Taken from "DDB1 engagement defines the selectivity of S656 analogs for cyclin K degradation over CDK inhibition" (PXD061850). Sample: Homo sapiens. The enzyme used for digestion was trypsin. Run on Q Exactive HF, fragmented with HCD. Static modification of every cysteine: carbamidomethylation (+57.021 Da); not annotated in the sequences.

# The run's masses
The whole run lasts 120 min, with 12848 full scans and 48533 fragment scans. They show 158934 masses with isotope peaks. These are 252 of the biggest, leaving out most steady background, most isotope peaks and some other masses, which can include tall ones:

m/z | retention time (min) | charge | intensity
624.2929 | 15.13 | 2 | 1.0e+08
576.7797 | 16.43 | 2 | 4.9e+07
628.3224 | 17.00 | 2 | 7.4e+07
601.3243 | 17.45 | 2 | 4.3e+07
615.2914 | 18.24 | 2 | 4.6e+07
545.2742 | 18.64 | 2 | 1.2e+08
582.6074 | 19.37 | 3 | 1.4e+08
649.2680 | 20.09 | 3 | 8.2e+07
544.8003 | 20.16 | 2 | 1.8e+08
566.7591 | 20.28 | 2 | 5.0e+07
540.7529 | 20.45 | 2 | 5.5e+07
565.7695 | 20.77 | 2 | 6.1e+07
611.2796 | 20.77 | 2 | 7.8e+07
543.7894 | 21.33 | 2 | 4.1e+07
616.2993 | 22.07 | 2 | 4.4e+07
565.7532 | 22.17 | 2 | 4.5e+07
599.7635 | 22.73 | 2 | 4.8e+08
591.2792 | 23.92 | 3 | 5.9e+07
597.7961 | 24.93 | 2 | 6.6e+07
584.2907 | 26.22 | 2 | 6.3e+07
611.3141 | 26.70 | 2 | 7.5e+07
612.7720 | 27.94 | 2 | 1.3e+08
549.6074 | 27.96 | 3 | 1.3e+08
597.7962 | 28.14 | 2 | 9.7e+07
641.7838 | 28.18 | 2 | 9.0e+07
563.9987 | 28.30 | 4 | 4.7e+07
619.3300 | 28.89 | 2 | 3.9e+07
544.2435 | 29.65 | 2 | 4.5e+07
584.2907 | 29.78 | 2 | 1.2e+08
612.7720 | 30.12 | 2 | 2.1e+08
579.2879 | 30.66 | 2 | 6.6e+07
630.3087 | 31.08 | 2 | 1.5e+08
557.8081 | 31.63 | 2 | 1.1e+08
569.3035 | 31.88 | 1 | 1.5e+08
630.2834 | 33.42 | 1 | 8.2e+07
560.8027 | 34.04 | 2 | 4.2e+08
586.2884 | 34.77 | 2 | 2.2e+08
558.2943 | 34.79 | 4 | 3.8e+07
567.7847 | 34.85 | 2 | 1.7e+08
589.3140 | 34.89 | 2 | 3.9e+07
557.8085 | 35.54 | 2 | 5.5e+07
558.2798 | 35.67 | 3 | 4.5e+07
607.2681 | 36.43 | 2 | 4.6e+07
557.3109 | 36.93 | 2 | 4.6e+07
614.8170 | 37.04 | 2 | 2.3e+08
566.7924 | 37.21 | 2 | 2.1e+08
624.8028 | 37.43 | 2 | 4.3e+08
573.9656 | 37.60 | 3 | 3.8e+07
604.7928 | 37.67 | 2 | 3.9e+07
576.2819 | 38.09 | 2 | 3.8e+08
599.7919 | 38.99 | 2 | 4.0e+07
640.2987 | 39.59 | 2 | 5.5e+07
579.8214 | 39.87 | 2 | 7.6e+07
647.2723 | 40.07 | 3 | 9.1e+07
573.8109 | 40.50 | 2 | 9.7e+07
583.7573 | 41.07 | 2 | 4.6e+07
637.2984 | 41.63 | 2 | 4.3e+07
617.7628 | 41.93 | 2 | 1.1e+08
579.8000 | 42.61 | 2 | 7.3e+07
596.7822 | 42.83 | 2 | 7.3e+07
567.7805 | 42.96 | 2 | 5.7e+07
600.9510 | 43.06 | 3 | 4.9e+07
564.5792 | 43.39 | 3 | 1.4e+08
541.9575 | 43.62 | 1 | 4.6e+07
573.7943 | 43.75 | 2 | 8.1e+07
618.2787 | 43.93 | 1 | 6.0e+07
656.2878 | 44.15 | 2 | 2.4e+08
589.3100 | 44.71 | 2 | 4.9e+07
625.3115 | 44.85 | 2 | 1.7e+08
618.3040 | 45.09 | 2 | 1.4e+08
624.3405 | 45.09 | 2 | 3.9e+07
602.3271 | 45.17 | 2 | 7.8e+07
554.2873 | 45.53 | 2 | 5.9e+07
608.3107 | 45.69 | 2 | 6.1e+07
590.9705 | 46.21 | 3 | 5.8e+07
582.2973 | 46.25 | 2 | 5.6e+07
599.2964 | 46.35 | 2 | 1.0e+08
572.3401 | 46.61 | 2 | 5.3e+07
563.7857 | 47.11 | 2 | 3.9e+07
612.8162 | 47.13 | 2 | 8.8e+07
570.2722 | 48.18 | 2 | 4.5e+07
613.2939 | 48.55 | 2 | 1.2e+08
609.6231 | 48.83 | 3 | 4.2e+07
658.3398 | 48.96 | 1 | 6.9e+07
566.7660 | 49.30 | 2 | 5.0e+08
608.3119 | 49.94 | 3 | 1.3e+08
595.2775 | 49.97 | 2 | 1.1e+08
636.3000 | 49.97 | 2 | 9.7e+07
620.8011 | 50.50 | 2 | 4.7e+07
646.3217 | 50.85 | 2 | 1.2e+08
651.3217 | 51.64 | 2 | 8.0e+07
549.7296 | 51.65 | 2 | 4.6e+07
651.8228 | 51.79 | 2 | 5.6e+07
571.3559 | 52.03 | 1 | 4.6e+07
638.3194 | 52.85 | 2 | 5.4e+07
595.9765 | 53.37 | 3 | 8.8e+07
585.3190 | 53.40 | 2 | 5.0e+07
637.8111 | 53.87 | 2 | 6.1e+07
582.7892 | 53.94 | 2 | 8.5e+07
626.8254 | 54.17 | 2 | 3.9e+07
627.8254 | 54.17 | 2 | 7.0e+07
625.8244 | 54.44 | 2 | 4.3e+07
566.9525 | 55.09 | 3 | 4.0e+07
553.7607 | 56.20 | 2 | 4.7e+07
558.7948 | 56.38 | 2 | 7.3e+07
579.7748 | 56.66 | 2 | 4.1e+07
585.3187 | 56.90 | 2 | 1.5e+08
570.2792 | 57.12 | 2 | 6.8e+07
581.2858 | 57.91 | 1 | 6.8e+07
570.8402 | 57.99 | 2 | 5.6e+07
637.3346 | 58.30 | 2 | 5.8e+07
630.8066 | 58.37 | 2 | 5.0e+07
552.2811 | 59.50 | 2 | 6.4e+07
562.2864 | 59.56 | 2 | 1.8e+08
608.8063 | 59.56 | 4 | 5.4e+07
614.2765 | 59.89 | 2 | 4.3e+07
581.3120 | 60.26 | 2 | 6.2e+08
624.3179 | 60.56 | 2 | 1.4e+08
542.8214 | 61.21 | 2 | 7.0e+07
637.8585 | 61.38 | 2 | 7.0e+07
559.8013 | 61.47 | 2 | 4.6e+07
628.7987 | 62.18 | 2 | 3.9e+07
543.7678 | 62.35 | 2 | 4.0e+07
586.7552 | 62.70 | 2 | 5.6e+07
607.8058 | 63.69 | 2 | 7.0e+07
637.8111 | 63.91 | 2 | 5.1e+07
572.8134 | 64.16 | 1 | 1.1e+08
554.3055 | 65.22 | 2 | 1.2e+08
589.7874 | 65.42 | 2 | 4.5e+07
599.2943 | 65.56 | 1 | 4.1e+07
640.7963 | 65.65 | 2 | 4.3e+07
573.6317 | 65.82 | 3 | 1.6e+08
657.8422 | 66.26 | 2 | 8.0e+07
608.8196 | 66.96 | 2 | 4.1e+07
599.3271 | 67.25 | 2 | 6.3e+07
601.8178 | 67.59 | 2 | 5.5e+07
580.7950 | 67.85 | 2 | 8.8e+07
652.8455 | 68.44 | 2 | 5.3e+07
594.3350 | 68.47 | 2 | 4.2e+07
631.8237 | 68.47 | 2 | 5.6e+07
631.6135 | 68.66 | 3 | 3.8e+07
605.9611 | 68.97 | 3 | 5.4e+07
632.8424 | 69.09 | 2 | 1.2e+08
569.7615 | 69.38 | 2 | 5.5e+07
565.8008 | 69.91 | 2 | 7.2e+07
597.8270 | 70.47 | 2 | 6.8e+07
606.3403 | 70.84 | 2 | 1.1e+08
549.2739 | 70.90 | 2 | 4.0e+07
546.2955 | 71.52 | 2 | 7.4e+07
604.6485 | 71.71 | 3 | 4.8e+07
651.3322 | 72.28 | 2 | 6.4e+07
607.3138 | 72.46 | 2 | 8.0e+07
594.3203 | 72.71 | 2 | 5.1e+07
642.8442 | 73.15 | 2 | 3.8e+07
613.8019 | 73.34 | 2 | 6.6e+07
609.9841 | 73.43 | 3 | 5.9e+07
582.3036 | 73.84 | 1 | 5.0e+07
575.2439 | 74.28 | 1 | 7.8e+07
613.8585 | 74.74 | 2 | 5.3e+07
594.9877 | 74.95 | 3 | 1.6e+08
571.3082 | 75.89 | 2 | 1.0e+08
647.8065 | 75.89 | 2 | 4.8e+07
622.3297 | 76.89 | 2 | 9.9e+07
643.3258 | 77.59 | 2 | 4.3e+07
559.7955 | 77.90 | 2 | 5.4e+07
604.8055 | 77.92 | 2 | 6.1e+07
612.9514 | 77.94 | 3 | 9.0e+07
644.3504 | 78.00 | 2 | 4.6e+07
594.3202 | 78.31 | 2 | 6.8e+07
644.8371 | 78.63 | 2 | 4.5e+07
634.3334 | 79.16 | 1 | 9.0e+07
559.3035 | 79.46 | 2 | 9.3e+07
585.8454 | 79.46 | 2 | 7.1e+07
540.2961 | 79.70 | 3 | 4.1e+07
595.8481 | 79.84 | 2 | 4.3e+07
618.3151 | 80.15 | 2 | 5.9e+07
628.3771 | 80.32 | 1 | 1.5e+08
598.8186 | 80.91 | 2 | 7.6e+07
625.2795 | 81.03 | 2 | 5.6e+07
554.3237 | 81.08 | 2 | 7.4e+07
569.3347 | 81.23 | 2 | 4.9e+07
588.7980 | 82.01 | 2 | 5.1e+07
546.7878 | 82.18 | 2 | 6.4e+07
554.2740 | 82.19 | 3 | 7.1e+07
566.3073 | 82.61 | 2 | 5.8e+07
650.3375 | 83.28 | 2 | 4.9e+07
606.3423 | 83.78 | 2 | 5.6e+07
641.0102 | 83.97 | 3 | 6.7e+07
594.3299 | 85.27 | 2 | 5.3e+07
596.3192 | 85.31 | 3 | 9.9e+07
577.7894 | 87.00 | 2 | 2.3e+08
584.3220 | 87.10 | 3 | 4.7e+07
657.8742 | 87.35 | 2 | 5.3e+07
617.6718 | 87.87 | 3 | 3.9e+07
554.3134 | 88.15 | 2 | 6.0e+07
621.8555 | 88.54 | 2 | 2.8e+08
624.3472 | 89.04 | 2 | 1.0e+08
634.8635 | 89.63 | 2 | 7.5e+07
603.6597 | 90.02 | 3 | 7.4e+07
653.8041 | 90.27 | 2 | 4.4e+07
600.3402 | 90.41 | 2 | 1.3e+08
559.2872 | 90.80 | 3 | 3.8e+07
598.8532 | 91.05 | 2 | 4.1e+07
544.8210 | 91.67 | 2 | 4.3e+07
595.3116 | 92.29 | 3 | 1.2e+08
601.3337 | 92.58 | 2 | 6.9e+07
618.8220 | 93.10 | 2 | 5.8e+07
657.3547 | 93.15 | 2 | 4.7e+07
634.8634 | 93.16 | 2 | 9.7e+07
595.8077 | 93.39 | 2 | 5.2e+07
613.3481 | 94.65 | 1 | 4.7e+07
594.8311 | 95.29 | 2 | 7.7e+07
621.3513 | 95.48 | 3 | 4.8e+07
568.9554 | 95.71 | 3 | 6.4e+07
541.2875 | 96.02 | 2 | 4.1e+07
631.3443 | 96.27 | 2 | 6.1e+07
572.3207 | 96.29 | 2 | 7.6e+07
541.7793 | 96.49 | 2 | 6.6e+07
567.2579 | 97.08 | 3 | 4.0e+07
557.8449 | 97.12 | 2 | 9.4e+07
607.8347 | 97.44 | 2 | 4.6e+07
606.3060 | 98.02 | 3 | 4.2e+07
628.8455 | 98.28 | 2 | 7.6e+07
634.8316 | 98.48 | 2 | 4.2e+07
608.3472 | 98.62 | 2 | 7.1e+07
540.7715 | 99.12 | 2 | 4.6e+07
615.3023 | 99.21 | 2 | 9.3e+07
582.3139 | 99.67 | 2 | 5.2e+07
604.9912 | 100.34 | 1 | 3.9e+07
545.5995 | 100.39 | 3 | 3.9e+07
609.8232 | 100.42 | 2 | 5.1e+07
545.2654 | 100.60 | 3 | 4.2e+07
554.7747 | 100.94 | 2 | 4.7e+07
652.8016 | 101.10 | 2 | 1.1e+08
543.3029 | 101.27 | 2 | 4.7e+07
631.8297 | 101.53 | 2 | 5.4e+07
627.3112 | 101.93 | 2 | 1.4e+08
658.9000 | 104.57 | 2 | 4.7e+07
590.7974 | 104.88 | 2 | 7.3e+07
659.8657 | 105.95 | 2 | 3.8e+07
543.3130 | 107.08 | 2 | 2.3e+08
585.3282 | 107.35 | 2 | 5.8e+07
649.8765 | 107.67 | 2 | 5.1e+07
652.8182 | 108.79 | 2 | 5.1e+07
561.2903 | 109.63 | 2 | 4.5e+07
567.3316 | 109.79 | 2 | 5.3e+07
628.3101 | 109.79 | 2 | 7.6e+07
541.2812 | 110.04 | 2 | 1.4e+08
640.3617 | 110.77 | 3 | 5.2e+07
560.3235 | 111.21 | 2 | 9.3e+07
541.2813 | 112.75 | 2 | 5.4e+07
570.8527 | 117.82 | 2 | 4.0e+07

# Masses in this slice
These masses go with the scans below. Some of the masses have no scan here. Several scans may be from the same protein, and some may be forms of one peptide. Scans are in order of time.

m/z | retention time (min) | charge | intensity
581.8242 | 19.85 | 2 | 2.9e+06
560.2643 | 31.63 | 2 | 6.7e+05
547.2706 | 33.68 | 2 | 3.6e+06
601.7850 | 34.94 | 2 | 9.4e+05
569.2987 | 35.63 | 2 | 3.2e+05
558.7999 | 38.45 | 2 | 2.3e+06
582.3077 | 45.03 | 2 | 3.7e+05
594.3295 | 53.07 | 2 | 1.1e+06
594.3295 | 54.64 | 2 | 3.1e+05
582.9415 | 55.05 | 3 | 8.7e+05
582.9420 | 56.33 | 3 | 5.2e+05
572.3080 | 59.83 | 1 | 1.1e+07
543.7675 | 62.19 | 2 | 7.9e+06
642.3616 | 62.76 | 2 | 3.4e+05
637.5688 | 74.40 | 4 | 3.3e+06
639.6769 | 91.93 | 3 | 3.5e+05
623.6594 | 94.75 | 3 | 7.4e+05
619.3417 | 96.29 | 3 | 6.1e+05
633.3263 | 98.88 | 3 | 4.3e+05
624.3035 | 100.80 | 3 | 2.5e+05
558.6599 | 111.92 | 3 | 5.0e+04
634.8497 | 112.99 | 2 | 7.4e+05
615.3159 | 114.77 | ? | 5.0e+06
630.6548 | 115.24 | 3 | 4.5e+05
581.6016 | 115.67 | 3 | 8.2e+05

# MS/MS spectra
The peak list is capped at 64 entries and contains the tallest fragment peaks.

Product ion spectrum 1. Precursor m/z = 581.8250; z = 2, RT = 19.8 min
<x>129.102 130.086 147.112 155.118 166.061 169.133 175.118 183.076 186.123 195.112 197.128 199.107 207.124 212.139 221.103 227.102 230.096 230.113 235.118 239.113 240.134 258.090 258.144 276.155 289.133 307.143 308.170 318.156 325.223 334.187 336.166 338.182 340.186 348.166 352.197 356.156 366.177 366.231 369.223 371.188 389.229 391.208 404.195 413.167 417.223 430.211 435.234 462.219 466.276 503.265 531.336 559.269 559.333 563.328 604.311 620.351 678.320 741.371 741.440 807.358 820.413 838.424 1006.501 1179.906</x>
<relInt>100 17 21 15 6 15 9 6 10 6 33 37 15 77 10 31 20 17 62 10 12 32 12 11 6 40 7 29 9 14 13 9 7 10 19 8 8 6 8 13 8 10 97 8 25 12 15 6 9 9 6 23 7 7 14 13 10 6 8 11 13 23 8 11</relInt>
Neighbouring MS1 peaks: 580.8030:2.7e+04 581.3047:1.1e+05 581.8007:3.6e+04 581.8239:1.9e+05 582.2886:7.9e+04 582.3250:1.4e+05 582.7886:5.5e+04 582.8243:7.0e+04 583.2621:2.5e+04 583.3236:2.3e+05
Likeliest peptide: [+26.0157]-IGKPHTVPCK - fairly confident
Ion assignments: 129.102 is y1-H2O+ | 130.086 is y1-NH3+ | 147.112 is y1+ | 169.133 is a2+ | 197.128 is b2+ | 289.133 is y2-H2O+ | 307.143 is y2+ | 318.156 is internal PHT-H2O | 325.223 is b3+ | 336.166 is internal PHT | 338.182 is internal HTV | 371.188 is y6++ | 404.195 is y3+ | 435.234 is internal PHTV | 503.265 is y4+ | 531.336 is a5+ | 559.333 is b5+ | 604.311 is y5+ | 741.371 is y6+ | 741.440 is b7-H2O+ | 820.413 is y7-H2O+ | 838.424 is y7+

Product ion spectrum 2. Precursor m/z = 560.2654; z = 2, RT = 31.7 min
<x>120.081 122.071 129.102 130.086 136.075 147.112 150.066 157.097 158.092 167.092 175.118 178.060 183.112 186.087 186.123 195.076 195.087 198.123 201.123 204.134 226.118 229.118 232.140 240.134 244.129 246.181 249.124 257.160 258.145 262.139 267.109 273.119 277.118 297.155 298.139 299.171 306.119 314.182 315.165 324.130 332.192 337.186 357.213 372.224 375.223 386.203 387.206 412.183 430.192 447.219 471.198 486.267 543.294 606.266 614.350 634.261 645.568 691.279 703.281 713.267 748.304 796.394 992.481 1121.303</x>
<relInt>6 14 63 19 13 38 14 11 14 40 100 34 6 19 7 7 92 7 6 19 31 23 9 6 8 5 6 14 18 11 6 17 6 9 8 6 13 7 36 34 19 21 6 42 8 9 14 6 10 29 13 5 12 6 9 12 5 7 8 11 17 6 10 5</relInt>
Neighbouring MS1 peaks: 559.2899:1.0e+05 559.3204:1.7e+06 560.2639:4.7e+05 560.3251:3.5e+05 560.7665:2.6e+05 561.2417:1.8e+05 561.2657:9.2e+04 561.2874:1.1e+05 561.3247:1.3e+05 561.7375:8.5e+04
Likeliest peptide: GHEFYNPQK - confident
Ion assignments: 120.081 is imm F | 129.102 is y1-H2O+ | 130.086 is y1-NH3+ | 136.075 is imm Y | 147.112 is y1+ | 167.092 is a2+ | 195.087 is b2+ | 257.160 is y2-H2O+ | 258.145 is y2-NH3+ | 306.119 is b3-H2O+ | 324.130 is b3+ | 372.224 is y3+ | 471.198 is b4+ | 486.267 is y4+ | 606.266 is a5+ | 634.261 is b5+ | 748.304 is b6+ | 796.394 is y6+

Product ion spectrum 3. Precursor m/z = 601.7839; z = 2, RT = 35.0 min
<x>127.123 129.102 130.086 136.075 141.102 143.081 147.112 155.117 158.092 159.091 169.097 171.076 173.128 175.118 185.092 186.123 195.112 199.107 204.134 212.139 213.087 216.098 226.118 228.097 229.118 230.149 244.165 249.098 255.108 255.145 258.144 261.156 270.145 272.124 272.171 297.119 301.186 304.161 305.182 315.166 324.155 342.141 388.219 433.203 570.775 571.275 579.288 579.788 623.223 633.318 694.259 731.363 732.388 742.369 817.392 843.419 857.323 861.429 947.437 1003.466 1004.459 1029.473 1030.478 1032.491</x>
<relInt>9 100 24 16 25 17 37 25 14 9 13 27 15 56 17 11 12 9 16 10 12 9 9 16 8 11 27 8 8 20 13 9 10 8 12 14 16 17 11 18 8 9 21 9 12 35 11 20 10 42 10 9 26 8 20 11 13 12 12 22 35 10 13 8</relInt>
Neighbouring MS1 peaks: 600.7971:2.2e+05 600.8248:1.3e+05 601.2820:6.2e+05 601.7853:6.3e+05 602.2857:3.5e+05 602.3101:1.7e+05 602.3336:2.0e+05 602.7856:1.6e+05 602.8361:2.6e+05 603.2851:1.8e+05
Likeliest peptide: [+26.0157]-SGGNEVSIEER - fairly confident
Ion assignments: 143.081 is a2+ | 158.092 is y1-NH3+ | 171.076 is b2+ | 175.118 is y1+ | 228.097 is b3+ | 304.161 is y2+ | 342.141 is b4+ | 433.203 is y3+ | 633.318 is y5+ | 732.388 is y6+ | 843.419 is y7-H2O+ | 861.429 is y7+ | 1032.491 is y9+

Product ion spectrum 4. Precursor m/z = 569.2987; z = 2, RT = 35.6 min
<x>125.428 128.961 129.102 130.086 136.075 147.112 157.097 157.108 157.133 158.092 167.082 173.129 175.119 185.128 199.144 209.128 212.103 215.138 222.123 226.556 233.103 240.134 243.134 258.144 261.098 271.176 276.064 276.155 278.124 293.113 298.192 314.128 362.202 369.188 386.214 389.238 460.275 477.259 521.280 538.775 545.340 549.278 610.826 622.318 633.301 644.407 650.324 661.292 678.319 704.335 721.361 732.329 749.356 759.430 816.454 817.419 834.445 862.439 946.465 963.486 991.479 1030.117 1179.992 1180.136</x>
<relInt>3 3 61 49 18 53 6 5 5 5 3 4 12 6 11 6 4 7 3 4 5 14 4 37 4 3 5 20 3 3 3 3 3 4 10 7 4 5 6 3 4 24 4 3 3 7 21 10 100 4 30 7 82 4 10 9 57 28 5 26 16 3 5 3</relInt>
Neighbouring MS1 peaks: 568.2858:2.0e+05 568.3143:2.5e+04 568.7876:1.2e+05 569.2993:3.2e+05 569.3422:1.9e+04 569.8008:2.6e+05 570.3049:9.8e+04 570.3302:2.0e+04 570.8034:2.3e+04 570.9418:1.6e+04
Likeliest peptide: RASAYEALEK - confident
Ion assignments: 129.102 is y1-H2O+ | 130.086 is y1-NH3+ | 136.075 is imm Y | 147.112 is y1+ | 157.133 is internal AL-CO | 185.128 is internal AL | 215.138 is internal LE-CO | 243.134 is internal LE | 258.144 is y2-H2O+ | 276.155 is y2+ | 293.113 is internal YE | 369.188 is b4-NH3+ | 386.214 is b4+ | 389.238 is y3+ | 460.275 is y4+ | 521.280 is a5+ | 549.278 is b5+ | 650.324 is a6+ | 661.292 is b6-NH3+ | 678.319 is b6+ | 721.361 is a7+ | 732.329 is b7-NH3+ | 749.356 is b7+ | 834.445 is a8+ | 862.439 is b8+ | 963.486 is a9+ | 991.479 is b9+

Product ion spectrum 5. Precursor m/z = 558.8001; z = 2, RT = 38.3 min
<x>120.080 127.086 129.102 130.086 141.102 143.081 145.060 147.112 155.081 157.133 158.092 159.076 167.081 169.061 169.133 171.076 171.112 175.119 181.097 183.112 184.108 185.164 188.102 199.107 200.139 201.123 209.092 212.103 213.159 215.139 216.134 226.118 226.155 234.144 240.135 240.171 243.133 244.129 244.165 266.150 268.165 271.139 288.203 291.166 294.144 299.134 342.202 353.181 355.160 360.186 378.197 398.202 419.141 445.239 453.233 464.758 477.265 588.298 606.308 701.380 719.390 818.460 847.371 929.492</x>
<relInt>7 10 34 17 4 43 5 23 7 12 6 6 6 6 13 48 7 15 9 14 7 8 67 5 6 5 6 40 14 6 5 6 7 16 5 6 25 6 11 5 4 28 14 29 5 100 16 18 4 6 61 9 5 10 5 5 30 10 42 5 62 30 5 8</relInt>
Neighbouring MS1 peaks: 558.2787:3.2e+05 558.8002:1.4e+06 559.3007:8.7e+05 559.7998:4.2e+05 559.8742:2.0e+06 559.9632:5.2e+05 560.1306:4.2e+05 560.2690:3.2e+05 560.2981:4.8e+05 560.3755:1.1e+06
Likeliest peptide: [+26.0157]-SGQVLEVSGSK - fairly confident
Ion assignments: 129.102 is y1-H2O+ | 130.086 is y1-NH3+ | 143.081 is a2+ | 145.060 is internal SG | 147.112 is y1+ | 171.076 is b2+ | 185.164 is internal VL-CO | 213.159 is internal VL | 215.139 is internal LE-CO | 216.134 is y2-H2O+ | 226.118 is internal VSG-H2O | 234.144 is y2+ | 243.133 is internal LE | 244.129 is internal VSG | 271.139 is a3+ | 291.166 is y3+ | 299.134 is b3+ | 342.202 is internal VLE | 360.186 is y4-H2O+ | 378.197 is y4+ | 398.202 is b4+ | 464.758 is y9-H2O++ | 477.265 is y5+ | 588.298 is y6-H2O+ | 606.308 is y6+ | 701.380 is y7-H2O+ | 719.390 is y7+ | 818.460 is y8+ | 929.492 is y9-NH3+

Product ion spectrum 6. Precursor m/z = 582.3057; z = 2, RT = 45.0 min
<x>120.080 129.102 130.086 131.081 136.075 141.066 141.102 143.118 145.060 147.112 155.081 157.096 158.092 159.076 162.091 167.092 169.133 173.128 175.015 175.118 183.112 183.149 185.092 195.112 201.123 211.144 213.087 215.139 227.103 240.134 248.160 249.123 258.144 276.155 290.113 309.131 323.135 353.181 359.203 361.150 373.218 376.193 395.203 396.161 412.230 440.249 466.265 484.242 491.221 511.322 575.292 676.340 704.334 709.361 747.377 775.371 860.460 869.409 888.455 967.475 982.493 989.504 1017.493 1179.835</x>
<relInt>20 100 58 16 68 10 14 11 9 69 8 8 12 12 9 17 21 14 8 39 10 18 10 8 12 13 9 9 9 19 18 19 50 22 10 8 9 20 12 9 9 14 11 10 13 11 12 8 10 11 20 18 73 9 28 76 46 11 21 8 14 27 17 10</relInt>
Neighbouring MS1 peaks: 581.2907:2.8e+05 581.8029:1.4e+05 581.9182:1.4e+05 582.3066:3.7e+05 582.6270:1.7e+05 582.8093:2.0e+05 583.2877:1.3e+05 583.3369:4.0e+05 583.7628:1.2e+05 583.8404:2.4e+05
Against scan 4, the neutral mass is about 26.01 Da heavier. The peaks in common include scan 4's y1+ and y2+. Shifted by that mass: scan 4's b4+ to 412.230, b5+ to 575.292, b6+ to 704.334, b7+ to 775.371, b8+ to 888.455.
Likeliest peptide: [+26.0157]-RASAYEALEK - leaning
Ion assignments: 129.102 is y1-H2O+ | 130.086 is y1-NH3+ | 136.075 is imm Y | 147.112 is y1+ | 258.144 is y2-H2O+ | 276.155 is y2+ | 395.203 is b4-NH3+ | 412.230 is b4+ | 575.292 is b5+ | 676.340 is a6+ | 704.334 is b6+ | 747.377 is a7+ | 775.371 is b7+ | 860.460 is a8+ | 888.455 is b8+ | 989.504 is a9+ | 1017.493 is b9+

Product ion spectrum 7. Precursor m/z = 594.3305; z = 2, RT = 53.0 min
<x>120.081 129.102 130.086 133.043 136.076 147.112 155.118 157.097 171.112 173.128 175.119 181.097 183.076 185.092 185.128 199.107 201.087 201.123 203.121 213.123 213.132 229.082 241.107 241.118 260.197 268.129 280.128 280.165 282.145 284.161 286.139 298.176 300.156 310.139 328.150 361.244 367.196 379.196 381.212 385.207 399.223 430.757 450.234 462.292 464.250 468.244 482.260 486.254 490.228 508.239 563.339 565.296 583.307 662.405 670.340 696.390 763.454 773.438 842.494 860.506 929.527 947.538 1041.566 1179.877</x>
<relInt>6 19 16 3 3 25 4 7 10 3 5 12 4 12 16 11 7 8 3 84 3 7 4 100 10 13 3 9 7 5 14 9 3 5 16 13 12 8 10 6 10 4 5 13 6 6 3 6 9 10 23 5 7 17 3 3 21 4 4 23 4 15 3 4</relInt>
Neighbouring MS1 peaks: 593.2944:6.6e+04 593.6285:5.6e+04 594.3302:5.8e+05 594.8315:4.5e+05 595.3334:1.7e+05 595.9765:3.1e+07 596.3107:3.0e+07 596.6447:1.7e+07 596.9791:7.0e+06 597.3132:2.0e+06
Likeliest peptide: [+26.0157]-VDSPTVTTTLK - leaning
Ion assignments: 129.102 is y1-H2O+ | 130.086 is y1-NH3+ | 147.112 is y1+ | 157.097 is internal SP-CO | 171.112 is internal PT-CO | 173.128 is internal TV-CO | 181.097 is internal PT-H2O | 185.092 is internal SP | 199.107 is internal PT | 201.123 is internal TV | 213.123 is a2+ | 241.118 is b2+ | 260.197 is y2+ | 268.129 is internal SPT-H2O | 280.165 is internal PTV-H2O | 286.139 is internal SPT | 298.176 is internal PTV | 300.156 is a3+ | 310.139 is b3-H2O+ | 328.150 is b3+ | 361.244 is y3+ | 385.207 is internal SPTV | 399.223 is internal PTVT | 430.757 is y8++ | 462.292 is y4+ | 508.239 is b5-H2O+ | 563.339 is y5+ | 662.405 is y6+ | 763.454 is y7+ | 842.494 is y8-H2O+ | 860.506 is y8+ | 929.527 is y9-H2O+ | 947.538 is y9+

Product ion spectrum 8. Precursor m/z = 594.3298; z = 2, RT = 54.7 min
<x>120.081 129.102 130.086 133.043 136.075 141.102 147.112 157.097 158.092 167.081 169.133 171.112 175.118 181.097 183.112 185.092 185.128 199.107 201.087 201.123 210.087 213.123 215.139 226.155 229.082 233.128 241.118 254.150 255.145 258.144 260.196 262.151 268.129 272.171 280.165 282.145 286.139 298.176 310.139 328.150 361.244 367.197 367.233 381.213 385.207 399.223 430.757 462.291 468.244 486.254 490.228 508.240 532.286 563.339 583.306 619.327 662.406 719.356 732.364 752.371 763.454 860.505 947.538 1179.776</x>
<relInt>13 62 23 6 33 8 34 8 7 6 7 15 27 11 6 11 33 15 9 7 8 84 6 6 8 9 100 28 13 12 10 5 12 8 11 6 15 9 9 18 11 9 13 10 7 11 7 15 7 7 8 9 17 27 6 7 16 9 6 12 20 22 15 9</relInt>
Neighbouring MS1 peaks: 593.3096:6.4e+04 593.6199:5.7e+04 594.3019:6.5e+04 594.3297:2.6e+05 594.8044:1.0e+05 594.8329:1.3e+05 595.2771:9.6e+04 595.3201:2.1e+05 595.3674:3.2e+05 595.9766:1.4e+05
Likeliest peptide: [+26.0157]-VDSPTVTTTLK - fairly confident
Ion assignments: 129.102 is y1-H2O+ | 130.086 is y1-NH3+ | 147.112 is y1+ | 157.097 is internal SP-CO | 167.081 is internal SP-H2O | 171.112 is internal PT-CO | 181.097 is internal PT-H2O | 183.112 is internal TV-H2O | 185.092 is internal SP | 199.107 is internal PT | 201.123 is internal TV | 213.123 is a2+ | 215.139 is internal TL | 241.118 is b2+ | 260.196 is y2+ | 268.129 is internal SPT-H2O | 280.165 is internal PTV-H2O | 286.139 is internal SPT | 298.176 is internal PTV | 310.139 is b3-H2O+ | 328.150 is b3+ | 361.244 is y3+ | 385.207 is internal SPTV | 399.223 is internal PTVT | 430.757 is y8++ | 462.291 is y4+ | 508.240 is b5-H2O+ | 563.339 is y5+ | 662.406 is y6+ | 763.454 is y7+ | 860.505 is y8+ | 947.538 is y9+

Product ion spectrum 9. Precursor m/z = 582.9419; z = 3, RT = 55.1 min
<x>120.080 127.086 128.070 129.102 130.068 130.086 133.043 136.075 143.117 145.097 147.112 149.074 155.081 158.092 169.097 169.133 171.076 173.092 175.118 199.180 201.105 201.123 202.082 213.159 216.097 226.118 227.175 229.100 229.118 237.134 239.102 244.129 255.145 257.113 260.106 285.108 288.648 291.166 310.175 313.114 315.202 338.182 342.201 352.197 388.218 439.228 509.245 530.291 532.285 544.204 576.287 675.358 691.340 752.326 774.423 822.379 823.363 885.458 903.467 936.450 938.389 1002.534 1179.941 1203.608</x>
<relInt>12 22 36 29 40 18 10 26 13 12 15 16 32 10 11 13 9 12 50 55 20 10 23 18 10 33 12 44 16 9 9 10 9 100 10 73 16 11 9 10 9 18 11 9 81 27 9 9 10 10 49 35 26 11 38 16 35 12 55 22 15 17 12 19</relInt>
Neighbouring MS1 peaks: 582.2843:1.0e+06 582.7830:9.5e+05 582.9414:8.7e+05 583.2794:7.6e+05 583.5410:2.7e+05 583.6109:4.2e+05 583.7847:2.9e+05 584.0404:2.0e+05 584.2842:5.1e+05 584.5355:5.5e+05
Likeliest peptide: [+26.0157]-EEMQSNVEVVHTYR - fairly confident
Ion assignments: 128.070 is a1+ | 136.075 is imm Y | 158.092 is y1-NH3+ | 175.118 is y1+ | 201.123 is internal VE-CO | 202.082 is internal SN | 216.097 is internal QS | 229.118 is internal VE | 237.134 is internal VH | 257.113 is a2+ | 260.106 is internal MQ | 285.108 is b2+ | 288.648 is y4++ | 338.182 is y2+ | 439.228 is y3+ | 544.204 is b4+ | 576.287 is y4+ | 675.358 is y5+ | 774.423 is y6+ | 885.458 is y7-H2O+ | 903.467 is y7+ | 1002.534 is y8+ | 1203.608 is y10+

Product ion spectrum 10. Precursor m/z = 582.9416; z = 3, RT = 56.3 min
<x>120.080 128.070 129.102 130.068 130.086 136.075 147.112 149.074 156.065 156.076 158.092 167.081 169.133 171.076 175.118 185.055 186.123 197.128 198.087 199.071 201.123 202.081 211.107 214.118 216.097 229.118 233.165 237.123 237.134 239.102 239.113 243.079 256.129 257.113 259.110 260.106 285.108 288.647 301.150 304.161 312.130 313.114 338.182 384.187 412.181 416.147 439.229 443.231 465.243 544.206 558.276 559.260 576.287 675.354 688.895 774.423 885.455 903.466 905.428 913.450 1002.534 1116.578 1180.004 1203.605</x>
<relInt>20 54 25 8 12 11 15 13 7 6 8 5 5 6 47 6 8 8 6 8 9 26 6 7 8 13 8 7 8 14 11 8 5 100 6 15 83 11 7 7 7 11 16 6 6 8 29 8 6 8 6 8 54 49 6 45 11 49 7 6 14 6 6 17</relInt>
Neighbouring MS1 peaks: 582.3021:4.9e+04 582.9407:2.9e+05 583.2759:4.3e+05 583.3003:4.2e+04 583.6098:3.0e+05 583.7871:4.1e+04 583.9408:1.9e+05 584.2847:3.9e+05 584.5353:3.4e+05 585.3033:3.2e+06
The same precursor as scan 9. Shared peaks include scan 9's y3+, y4+, y4++, y5+, y6+, y7+, y8+ and y10+.
Likeliest peptide: [+26.0157]-EEMQSNVEVVHTYR - fairly confident
Ion assignments: 128.070 is a1+ | 136.075 is imm Y | 156.065 is b1+ | 158.092 is y1-NH3+ | 175.118 is y1+ | 186.123 is internal NV-CO | 198.087 is internal QS-H2O | 201.123 is internal VE-CO | 202.081 is internal SN | 211.107 is internal VE-H2O | 214.118 is internal NV | 216.097 is internal QS | 229.118 is internal VE | 237.134 is internal VH | 239.113 is internal HT | 257.113 is a2+ | 260.106 is internal MQ | 285.108 is b2+ | 288.647 is y4++ | 301.150 is internal SNV | 338.182 is y2+ | 416.147 is b3+ | 439.229 is y3+ | 443.231 is y7-H2O++ | 465.243 is internal EVVH | 544.206 is b4+ | 558.276 is y4-H2O+ | 559.260 is y4-NH3+ | 576.287 is y4+ | 675.354 is y5+ | 774.423 is y6+ | 885.455 is y7-H2O+ | 903.466 is y7+ | 1002.534 is y8+ | 1116.578 is y9+ | 1203.605 is y10+

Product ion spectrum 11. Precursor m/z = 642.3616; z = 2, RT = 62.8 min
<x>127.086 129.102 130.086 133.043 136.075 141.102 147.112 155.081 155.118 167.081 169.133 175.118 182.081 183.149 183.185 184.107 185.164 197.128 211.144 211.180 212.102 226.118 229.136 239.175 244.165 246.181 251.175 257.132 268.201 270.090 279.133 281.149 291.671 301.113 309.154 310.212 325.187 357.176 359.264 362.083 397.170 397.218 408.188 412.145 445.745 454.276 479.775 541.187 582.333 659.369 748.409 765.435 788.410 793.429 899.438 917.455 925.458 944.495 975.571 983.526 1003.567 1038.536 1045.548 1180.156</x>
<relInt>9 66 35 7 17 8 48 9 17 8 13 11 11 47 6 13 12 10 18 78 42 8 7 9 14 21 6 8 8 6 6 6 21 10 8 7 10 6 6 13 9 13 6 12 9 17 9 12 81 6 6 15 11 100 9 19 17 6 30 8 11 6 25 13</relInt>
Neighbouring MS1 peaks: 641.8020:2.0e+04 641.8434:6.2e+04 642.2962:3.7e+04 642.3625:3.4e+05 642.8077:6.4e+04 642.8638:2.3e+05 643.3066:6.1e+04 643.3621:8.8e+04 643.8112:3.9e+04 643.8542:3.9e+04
Likeliest peptide: [+26.0157]-VLKEEGNELVK - fairly confident
Ion assignments: 129.102 is y1-H2O+ | 130.086 is y1-NH3+ | 147.112 is y1+ | 211.180 is a2+ | 239.175 is b2+ | 246.181 is y2+ | 301.113 is internal EGN | 357.176 is internal NEL | 359.264 is y3+ | 659.369 is y6+ | 788.410 is y7+ | 899.438 is y8-H2O+ | 917.455 is y8+ | 925.458 is b8+ | 1038.536 is b9+ | 1045.548 is y9+

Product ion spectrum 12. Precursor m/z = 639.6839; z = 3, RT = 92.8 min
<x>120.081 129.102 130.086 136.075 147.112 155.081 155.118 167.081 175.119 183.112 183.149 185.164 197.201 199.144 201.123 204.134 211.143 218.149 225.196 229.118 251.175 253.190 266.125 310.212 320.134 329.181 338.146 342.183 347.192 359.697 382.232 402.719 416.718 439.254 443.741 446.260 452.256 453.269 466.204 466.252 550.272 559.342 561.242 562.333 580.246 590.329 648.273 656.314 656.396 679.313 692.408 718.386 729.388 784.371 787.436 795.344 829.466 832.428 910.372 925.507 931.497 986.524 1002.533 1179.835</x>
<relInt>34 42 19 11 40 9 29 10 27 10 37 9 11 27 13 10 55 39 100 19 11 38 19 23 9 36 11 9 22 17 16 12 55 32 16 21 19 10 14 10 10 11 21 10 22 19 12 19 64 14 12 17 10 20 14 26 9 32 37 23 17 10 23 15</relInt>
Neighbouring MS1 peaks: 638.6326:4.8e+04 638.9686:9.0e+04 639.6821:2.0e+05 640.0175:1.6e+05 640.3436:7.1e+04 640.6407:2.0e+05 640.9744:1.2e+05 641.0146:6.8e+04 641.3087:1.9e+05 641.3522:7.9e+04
Likeliest peptide: [+26.0157]-ILEAHQNVAQMPLVEAK - fairly confident
Ion assignments: 129.102 is y1-H2O+ | 130.086 is y1-NH3+ | 147.112 is y1+ | 183.149 is internal PL-CO | 201.123 is y2-NH3+ | 211.143 is internal PL | 218.149 is y2+ | 225.196 is a2+ | 229.118 is internal VE | 253.190 is b2+ | 266.125 is internal HQ | 310.212 is internal PLV | 320.134 is internal EAH-H2O | 329.181 is y3-H2O+ | 338.146 is internal EAH | 342.183 is internal MPL | 347.192 is y3+ | 359.697 is b6++ | 382.232 is b3+ | 416.718 is b7++ | 439.254 is internal PLVE | 446.260 is y4+ | 453.269 is b4+ | 466.204 is internal EAHQ | 466.252 is b8++ | 559.342 is y5+ | 562.333 is a5+ | 590.329 is b5+ | 656.396 is y6+ | 718.386 is b6+ | 787.436 is y7+ | 832.428 is b7+ | 931.497 is b8+ | 986.524 is y9+ | 1002.533 is b9+

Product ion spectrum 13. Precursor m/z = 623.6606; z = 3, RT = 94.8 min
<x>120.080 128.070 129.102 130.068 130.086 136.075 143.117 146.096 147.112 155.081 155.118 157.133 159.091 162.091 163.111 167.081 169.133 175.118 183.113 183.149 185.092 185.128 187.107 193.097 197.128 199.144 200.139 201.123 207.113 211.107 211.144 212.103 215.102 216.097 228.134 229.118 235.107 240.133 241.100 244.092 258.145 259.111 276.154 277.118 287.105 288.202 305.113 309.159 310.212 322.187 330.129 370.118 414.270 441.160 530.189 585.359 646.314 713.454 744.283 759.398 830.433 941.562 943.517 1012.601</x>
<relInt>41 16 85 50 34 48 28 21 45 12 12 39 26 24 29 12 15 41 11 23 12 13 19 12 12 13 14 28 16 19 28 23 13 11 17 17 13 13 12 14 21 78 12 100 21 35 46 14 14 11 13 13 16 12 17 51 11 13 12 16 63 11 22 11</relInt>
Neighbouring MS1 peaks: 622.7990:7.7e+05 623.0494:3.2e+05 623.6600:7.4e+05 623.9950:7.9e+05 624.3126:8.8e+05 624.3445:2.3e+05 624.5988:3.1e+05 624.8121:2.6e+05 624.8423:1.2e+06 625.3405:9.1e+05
Likeliest peptide: [+26.0157]-EMQDVDLAEVKPLVEK - fairly confident
Ion assignments: 128.070 is a1+ | 129.102 is y1-H2O+ | 130.068 is y2-NH3++ | 130.086 is y1-NH3+ | 147.112 is y1+ | 258.145 is y2-H2O+ | 259.111 is a2+ | 276.154 is y2+ | 287.105 is b2+ | 310.212 is internal PLV | 330.129 is internal DVD | 530.189 is b4+ | 585.359 is y5+ | 713.454 is y6+ | 744.283 is b6+ | 941.562 is y8+ | 1012.601 is y9+

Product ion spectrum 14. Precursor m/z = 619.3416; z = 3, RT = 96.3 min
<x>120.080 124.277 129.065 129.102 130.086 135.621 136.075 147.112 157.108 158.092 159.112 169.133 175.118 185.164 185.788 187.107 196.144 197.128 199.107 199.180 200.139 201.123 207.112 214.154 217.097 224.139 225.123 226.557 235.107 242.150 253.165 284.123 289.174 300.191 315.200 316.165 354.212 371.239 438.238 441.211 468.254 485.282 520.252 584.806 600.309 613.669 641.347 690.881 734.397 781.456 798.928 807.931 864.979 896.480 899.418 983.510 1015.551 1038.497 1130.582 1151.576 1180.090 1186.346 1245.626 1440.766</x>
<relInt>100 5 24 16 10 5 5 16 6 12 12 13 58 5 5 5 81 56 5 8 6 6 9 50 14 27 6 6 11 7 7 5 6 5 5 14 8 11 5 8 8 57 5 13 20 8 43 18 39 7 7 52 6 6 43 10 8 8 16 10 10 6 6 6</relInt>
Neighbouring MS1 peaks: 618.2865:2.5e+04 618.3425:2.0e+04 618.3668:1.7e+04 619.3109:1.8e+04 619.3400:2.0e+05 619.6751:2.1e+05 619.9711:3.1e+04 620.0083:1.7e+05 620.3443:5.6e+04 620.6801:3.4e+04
Likeliest peptide: QIFSVILRPSDDNPVR - confident
Ion assignments: 120.080 is imm F | 157.108 is y1-H2O+ | 158.092 is y1-NH3+ | 159.112 is internal SV-CO | 169.133 is internal PV-CO | 175.118 is y1+ | 187.107 is internal SV | 197.128 is internal PV | 207.112 is internal FS-CO | 214.154 is a2+ | 217.097 is internal FS-H2O | 224.139 is b2-H2O+ | 225.123 is b2-NH3+ | 235.107 is internal FS | 242.150 is b2+ | 300.191 is internal SVI | 354.212 is y3-NH3+ | 371.239 is y3+ | 441.211 is y8-H2O++ | 468.254 is y4-NH3+ | 485.282 is y4+ | 584.806 is y10++ | 600.309 is y5+ | 641.347 is y11++ | 690.881 is y12++ | 734.397 is y13++ | 798.928 is y14-H2O++ | 807.931 is y14++ | 899.418 is y8+ | 1038.497 is y9-NH3+ | 1151.576 is y10-NH3+

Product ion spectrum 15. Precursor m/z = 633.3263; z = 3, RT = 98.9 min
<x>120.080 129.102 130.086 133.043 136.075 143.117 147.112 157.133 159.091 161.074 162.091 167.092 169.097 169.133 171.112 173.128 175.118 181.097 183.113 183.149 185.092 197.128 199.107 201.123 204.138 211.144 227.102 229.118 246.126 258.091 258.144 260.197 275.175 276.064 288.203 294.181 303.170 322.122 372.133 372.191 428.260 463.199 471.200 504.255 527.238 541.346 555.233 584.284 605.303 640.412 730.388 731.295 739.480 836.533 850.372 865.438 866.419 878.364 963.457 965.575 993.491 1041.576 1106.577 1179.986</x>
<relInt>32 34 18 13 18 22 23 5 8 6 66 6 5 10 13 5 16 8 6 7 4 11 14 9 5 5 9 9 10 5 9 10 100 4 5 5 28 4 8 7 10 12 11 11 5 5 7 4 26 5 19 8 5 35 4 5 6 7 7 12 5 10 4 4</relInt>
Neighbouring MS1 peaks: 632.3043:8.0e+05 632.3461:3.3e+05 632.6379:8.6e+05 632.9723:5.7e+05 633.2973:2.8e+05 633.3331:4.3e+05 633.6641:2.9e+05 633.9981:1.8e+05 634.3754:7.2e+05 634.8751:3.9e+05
Likeliest peptide: [+26.0157]-LYCLSGHPTLPCNVLK - tentative
Ion assignments: 129.102 is y1-H2O+ | 130.086 is y1-NH3+ | 133.043 is imm C(cam) | 136.075 is imm Y | 147.112 is y1+ | 258.144 is internal LSG | 260.197 is y2+ | 275.175 is a2+ | 303.170 is b2+ | 372.133 is internal PCN | 463.199 is b3+ | 471.200 is internal PCNV | 584.284 is internal PCNVL | 730.388 is y6+ | 1041.576 is y9+

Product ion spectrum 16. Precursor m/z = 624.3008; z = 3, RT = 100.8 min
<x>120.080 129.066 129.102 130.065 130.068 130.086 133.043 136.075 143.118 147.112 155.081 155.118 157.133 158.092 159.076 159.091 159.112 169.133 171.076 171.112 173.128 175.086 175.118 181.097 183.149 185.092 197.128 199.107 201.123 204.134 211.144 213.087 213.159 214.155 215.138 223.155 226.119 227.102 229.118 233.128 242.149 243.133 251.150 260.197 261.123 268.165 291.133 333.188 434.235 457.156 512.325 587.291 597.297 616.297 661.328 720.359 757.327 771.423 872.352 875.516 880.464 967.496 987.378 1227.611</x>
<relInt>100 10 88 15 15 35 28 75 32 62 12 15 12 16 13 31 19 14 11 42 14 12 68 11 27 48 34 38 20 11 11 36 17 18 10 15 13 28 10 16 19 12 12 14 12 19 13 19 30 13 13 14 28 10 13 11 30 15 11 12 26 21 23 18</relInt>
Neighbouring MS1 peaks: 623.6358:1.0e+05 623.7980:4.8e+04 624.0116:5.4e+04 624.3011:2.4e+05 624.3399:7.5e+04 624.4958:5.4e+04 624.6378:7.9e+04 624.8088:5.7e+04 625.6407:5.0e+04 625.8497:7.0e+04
Likeliest peptide: [+26.0157]-KLLMMAGIDDCYTSAR - tentative
Ion assignments: 133.043 is imm C(cam) | 136.075 is imm Y | 155.118 is b1+ | 158.092 is y1-NH3+ | 175.118 is y1+ | 242.149 is internal AGI | 333.188 is y3+ | 434.235 is y4+ | 512.325 is b4+ | 597.297 is y5+ | 757.327 is y6+ | 771.423 is b7+ | 872.352 is y7+ | 987.378 is y8+

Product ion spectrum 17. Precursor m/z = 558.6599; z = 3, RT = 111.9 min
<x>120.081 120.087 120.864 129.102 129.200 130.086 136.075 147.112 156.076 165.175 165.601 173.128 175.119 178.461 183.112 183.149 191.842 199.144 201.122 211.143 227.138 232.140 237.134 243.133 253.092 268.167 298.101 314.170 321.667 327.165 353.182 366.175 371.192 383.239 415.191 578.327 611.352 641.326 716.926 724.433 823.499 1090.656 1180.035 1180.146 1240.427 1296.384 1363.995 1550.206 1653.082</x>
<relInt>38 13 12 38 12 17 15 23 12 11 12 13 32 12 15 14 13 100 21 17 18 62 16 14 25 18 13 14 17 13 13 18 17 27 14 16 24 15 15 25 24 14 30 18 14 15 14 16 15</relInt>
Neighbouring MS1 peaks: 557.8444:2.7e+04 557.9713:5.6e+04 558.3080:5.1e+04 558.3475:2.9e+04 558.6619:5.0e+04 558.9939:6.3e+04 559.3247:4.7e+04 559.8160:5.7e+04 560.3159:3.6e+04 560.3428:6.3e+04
Likeliest peptide: [+26.0157]-TVSGVNGPLVILDHVK - fairly confident
Ion assignments: 129.102 is y1-H2O+ | 130.086 is y1-NH3+ | 147.112 is y1+ | 199.144 is a2+ | 227.138 is b2+ | 268.167 is internal GPL | 314.170 is b3+ | 353.182 is b4-H2O+ | 366.175 is internal LDH | 371.192 is b4+ | 383.239 is y3+ | 611.352 is y5+ | 641.326 is b7+ | 724.433 is y6+ | 823.499 is y7+ | 1090.656 is y10+

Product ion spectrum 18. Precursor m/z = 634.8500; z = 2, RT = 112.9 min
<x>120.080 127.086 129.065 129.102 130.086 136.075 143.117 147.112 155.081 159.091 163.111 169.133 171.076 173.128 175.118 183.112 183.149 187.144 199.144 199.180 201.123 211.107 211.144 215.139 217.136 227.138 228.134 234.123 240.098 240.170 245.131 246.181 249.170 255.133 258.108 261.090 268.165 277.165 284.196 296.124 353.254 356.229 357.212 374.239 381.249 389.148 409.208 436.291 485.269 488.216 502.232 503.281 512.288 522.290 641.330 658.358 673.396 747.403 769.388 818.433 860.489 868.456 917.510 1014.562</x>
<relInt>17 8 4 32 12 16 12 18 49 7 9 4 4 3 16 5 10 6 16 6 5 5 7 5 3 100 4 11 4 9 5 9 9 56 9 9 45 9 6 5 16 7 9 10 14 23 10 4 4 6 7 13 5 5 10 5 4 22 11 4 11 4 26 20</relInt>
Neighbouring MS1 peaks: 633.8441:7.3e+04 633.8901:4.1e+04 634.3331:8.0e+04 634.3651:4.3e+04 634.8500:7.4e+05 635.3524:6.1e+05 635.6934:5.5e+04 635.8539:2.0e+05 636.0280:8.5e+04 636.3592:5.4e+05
Likeliest peptide: [+26.0157]-LDPGLIMEQVK - fairly confident
Ion assignments: 129.102 is y1-H2O+ | 130.086 is y1-NH3+ | 147.112 is y1+ | 227.138 is a2+ | 246.181 is y2+ | 255.133 is b2+ | 268.165 is internal PGL | 284.196 is internal GLI | 356.229 is y3-H2O+ | 357.212 is y3-NH3+ | 374.239 is y3+ | 381.249 is internal PGLI | 389.148 is internal MEQ | 409.208 is b4+ | 485.269 is y4-H2O+ | 488.216 is internal MEQV | 502.232 is internal IMEQ | 503.281 is y4+ | 512.288 is internal PGLIM | 522.290 is b5+ | 641.330 is internal PGLIME | 747.403 is y6+ | 860.489 is y7+ | 917.510 is y8+ | 1014.562 is y9+

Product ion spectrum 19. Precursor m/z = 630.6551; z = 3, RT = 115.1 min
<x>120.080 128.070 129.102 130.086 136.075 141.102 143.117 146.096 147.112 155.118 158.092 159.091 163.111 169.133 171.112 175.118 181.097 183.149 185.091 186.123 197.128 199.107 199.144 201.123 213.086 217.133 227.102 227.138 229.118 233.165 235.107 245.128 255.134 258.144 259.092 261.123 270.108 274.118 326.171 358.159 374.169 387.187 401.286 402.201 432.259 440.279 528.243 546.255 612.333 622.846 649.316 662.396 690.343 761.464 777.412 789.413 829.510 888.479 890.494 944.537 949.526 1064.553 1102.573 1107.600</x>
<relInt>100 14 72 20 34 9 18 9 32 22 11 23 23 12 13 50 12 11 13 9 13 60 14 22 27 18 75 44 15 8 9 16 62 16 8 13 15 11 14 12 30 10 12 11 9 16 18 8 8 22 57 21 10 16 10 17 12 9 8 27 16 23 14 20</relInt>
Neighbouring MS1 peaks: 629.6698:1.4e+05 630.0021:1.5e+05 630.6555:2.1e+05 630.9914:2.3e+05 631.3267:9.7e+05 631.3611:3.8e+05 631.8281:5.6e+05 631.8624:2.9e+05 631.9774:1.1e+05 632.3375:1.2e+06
Likeliest peptide: [+26.0157]-LDFSGIEPDIKPFEEK - fairly confident
Ion assignments: 120.080 is imm F | 129.102 is y1-H2O+ | 130.086 is y1-NH3+ | 147.112 is y1+ | 227.138 is a2+ | 255.134 is b2+ | 258.144 is y2-H2O+ | 326.171 is internal PDI | 374.169 is internal PFE | 387.187 is y3-H2O+ | 402.201 is b3+ | 528.243 is b5-H2O+ | 546.255 is b5+ | 649.316 is y5+ | 777.412 is y6+ | 890.494 is y7+ | 1102.573 is y9+

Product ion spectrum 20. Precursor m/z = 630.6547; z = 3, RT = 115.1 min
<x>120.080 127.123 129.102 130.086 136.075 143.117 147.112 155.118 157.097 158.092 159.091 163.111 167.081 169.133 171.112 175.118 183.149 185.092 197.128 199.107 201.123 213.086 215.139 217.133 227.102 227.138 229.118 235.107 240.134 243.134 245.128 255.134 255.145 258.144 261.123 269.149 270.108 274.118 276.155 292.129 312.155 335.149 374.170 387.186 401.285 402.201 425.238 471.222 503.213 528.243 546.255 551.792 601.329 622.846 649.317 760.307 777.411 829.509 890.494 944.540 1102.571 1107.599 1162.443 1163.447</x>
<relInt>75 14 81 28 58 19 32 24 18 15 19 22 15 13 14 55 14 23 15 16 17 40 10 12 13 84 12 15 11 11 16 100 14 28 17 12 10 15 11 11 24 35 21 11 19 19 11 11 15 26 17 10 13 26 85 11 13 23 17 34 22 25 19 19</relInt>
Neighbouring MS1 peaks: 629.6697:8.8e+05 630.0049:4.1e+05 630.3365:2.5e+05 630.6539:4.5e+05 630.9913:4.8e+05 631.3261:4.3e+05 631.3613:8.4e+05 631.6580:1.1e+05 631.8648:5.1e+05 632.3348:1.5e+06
Same precursor as scan 19 and at about the same time. Shared peaks include that scan's b2+, b3+, b5+, y1+, y5+, y6+, y7+ and y9+.
Likeliest peptide: [+26.0157]-LDFSGIEPDIKPFEEK - fairly confident
Ion assignments: 120.080 is imm F | 129.102 is y1-H2O+ | 130.086 is y1-NH3+ | 147.112 is y1+ | 227.138 is a2+ | 255.134 is b2+ | 258.144 is y2-H2O+ | 274.118 is internal FSG-H2O | 276.155 is y2+ | 292.129 is internal FSG | 374.170 is internal PFE | 387.186 is y3-H2O+ | 402.201 is b3+ | 471.222 is b4-H2O+ | 503.213 is internal PFEE | 528.243 is b5-H2O+ | 546.255 is b5+ | 551.792 is y9++ | 649.317 is y5+ | 777.411 is y6+ | 890.494 is y7+ | 1102.571 is y9+

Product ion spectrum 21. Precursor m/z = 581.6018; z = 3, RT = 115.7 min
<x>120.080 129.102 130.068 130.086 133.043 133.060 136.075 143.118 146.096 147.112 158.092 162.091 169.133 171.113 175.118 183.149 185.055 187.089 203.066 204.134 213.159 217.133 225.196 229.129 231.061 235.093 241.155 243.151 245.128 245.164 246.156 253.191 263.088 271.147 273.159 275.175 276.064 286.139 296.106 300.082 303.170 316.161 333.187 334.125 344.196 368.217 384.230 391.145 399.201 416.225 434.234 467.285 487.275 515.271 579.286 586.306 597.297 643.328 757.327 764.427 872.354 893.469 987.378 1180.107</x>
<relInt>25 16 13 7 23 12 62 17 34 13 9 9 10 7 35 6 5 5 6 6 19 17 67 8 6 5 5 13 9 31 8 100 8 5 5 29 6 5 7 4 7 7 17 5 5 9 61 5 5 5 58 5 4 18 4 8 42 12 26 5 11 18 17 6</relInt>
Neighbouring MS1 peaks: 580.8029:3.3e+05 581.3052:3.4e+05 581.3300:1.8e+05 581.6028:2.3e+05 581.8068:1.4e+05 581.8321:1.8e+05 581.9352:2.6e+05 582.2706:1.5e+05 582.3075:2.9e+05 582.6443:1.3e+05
Likeliest peptide: [+26.0157]-LLMMAGIDDCYTSAR - fairly confident
Ion assignments: 133.043 is imm C(cam) | 136.075 is imm Y | 143.118 is internal GI-CO | 158.092 is y1-NH3+ | 171.113 is internal GI | 175.118 is y1+ | 203.066 is internal DD-CO | 225.196 is a2+ | 229.129 is y2-NH3+ | 231.061 is internal DD | 235.093 is internal MM-CO | 246.156 is y2+ | 253.191 is b2+ | 263.088 is internal MM | 276.064 is internal DC | 286.139 is internal GID | 316.161 is y3-NH3+ | 333.187 is y3+ | 334.125 is internal MMA | 384.230 is b3+ | 391.145 is internal MMAG | 416.225 is y4-H2O+ | 434.234 is y4+ | 487.275 is a4+ | 515.271 is b4+ | 579.286 is y5-H2O+ | 586.306 is b5+ | 597.297 is y5+ | 643.328 is b6+ | 757.327 is y6+ | 872.354 is y7+ | 987.378 is y8+

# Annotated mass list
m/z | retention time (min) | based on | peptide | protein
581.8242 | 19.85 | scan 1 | [+26.0157]-IGKPHTVPCK | RPS2
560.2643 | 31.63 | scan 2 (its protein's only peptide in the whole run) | GHEFYNPQK | RAE1 (rests on one peptide)
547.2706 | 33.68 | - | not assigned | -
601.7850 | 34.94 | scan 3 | [+26.0157]-SGGNEVSIEER | WDR43
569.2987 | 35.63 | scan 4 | RASAYEALEK | TOMM34
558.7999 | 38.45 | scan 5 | [+26.0157]-SGQVLEVSGSK | ATP6V1B2
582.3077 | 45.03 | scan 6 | [+26.0157]-RASAYEALEK (uncertain) | TOMM34, if the peptide is right
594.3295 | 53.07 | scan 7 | [+26.0157]-VDSPTVTTTLK (uncertain) | KLC1, if the peptide is right
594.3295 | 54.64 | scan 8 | [+26.0157]-VDSPTVTTTLK | KLC1
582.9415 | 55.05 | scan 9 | [+26.0157]-EEMQSNVEVVHTYR | NDRG1
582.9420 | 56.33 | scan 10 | [+26.0157]-EEMQSNVEVVHTYR | NDRG1
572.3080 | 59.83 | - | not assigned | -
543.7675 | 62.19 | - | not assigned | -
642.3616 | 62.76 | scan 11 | [+26.0157]-VLKEEGNELVK | TOMM34
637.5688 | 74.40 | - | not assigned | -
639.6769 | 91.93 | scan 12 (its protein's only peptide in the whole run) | [+26.0157]-ILEAHQNVAQMPLVEAK | FERMT1 (rests on one peptide)
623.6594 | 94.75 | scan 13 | [+26.0157]-EMQDVDLAEVKPLVEK | NDRG1
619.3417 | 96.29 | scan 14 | QIFSVILRPSDDNPVR | POLR3A
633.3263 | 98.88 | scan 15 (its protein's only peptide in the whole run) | [+26.0157]-LYCLSGHPTLPCNVLK (only a guess) | INTS9, if the peptide is right (rests on one peptide)
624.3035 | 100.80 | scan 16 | [+26.0157]-KLLMMAGIDDCYTSAR (uncertain) | RPS2, if the peptide is right
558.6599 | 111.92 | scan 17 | [+26.0157]-TVSGVNGPLVILDHVK | ATP6V1B2
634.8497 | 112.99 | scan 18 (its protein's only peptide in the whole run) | [+26.0157]-LDPGLIMEQVK | TIMM13 (rests on one peptide)
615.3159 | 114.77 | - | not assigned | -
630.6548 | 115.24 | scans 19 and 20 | [+26.0157]-LDFSGIEPDIKPFEEK | DOCK11
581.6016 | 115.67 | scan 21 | [+26.0157]-LLMMAGIDDCYTSAR | RPS2

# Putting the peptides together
- Scans 1 and 21: 2 peptides of Small ribosomal subunit protein uS5 (RPS2, P15880). These scans cover residues 174-183 and 213-227 of its 293 residues. Scan 16 may belong here too.
- Scans 4 and 11: 2 peptides of Mitochondrial import receptor subunit TOM34 (TOMM34, Q15785). These scans cover residues 91-100 and 195-205 of its 309 residues. Scan 6 may belong here too.
- Scans 5 and 17: 2 peptides of V-type proton ATPase subunit B, brain isoform (ATP6V1B2, P21281). These scans cover residues 49-64 and 83-93 of its 511 residues.
- Scans 9, 10 and 13: 2 peptides of Protein NDRG1 (NDRG1, Q92597). These scans cover residues 4-19 and 199-212 of its 394 residues.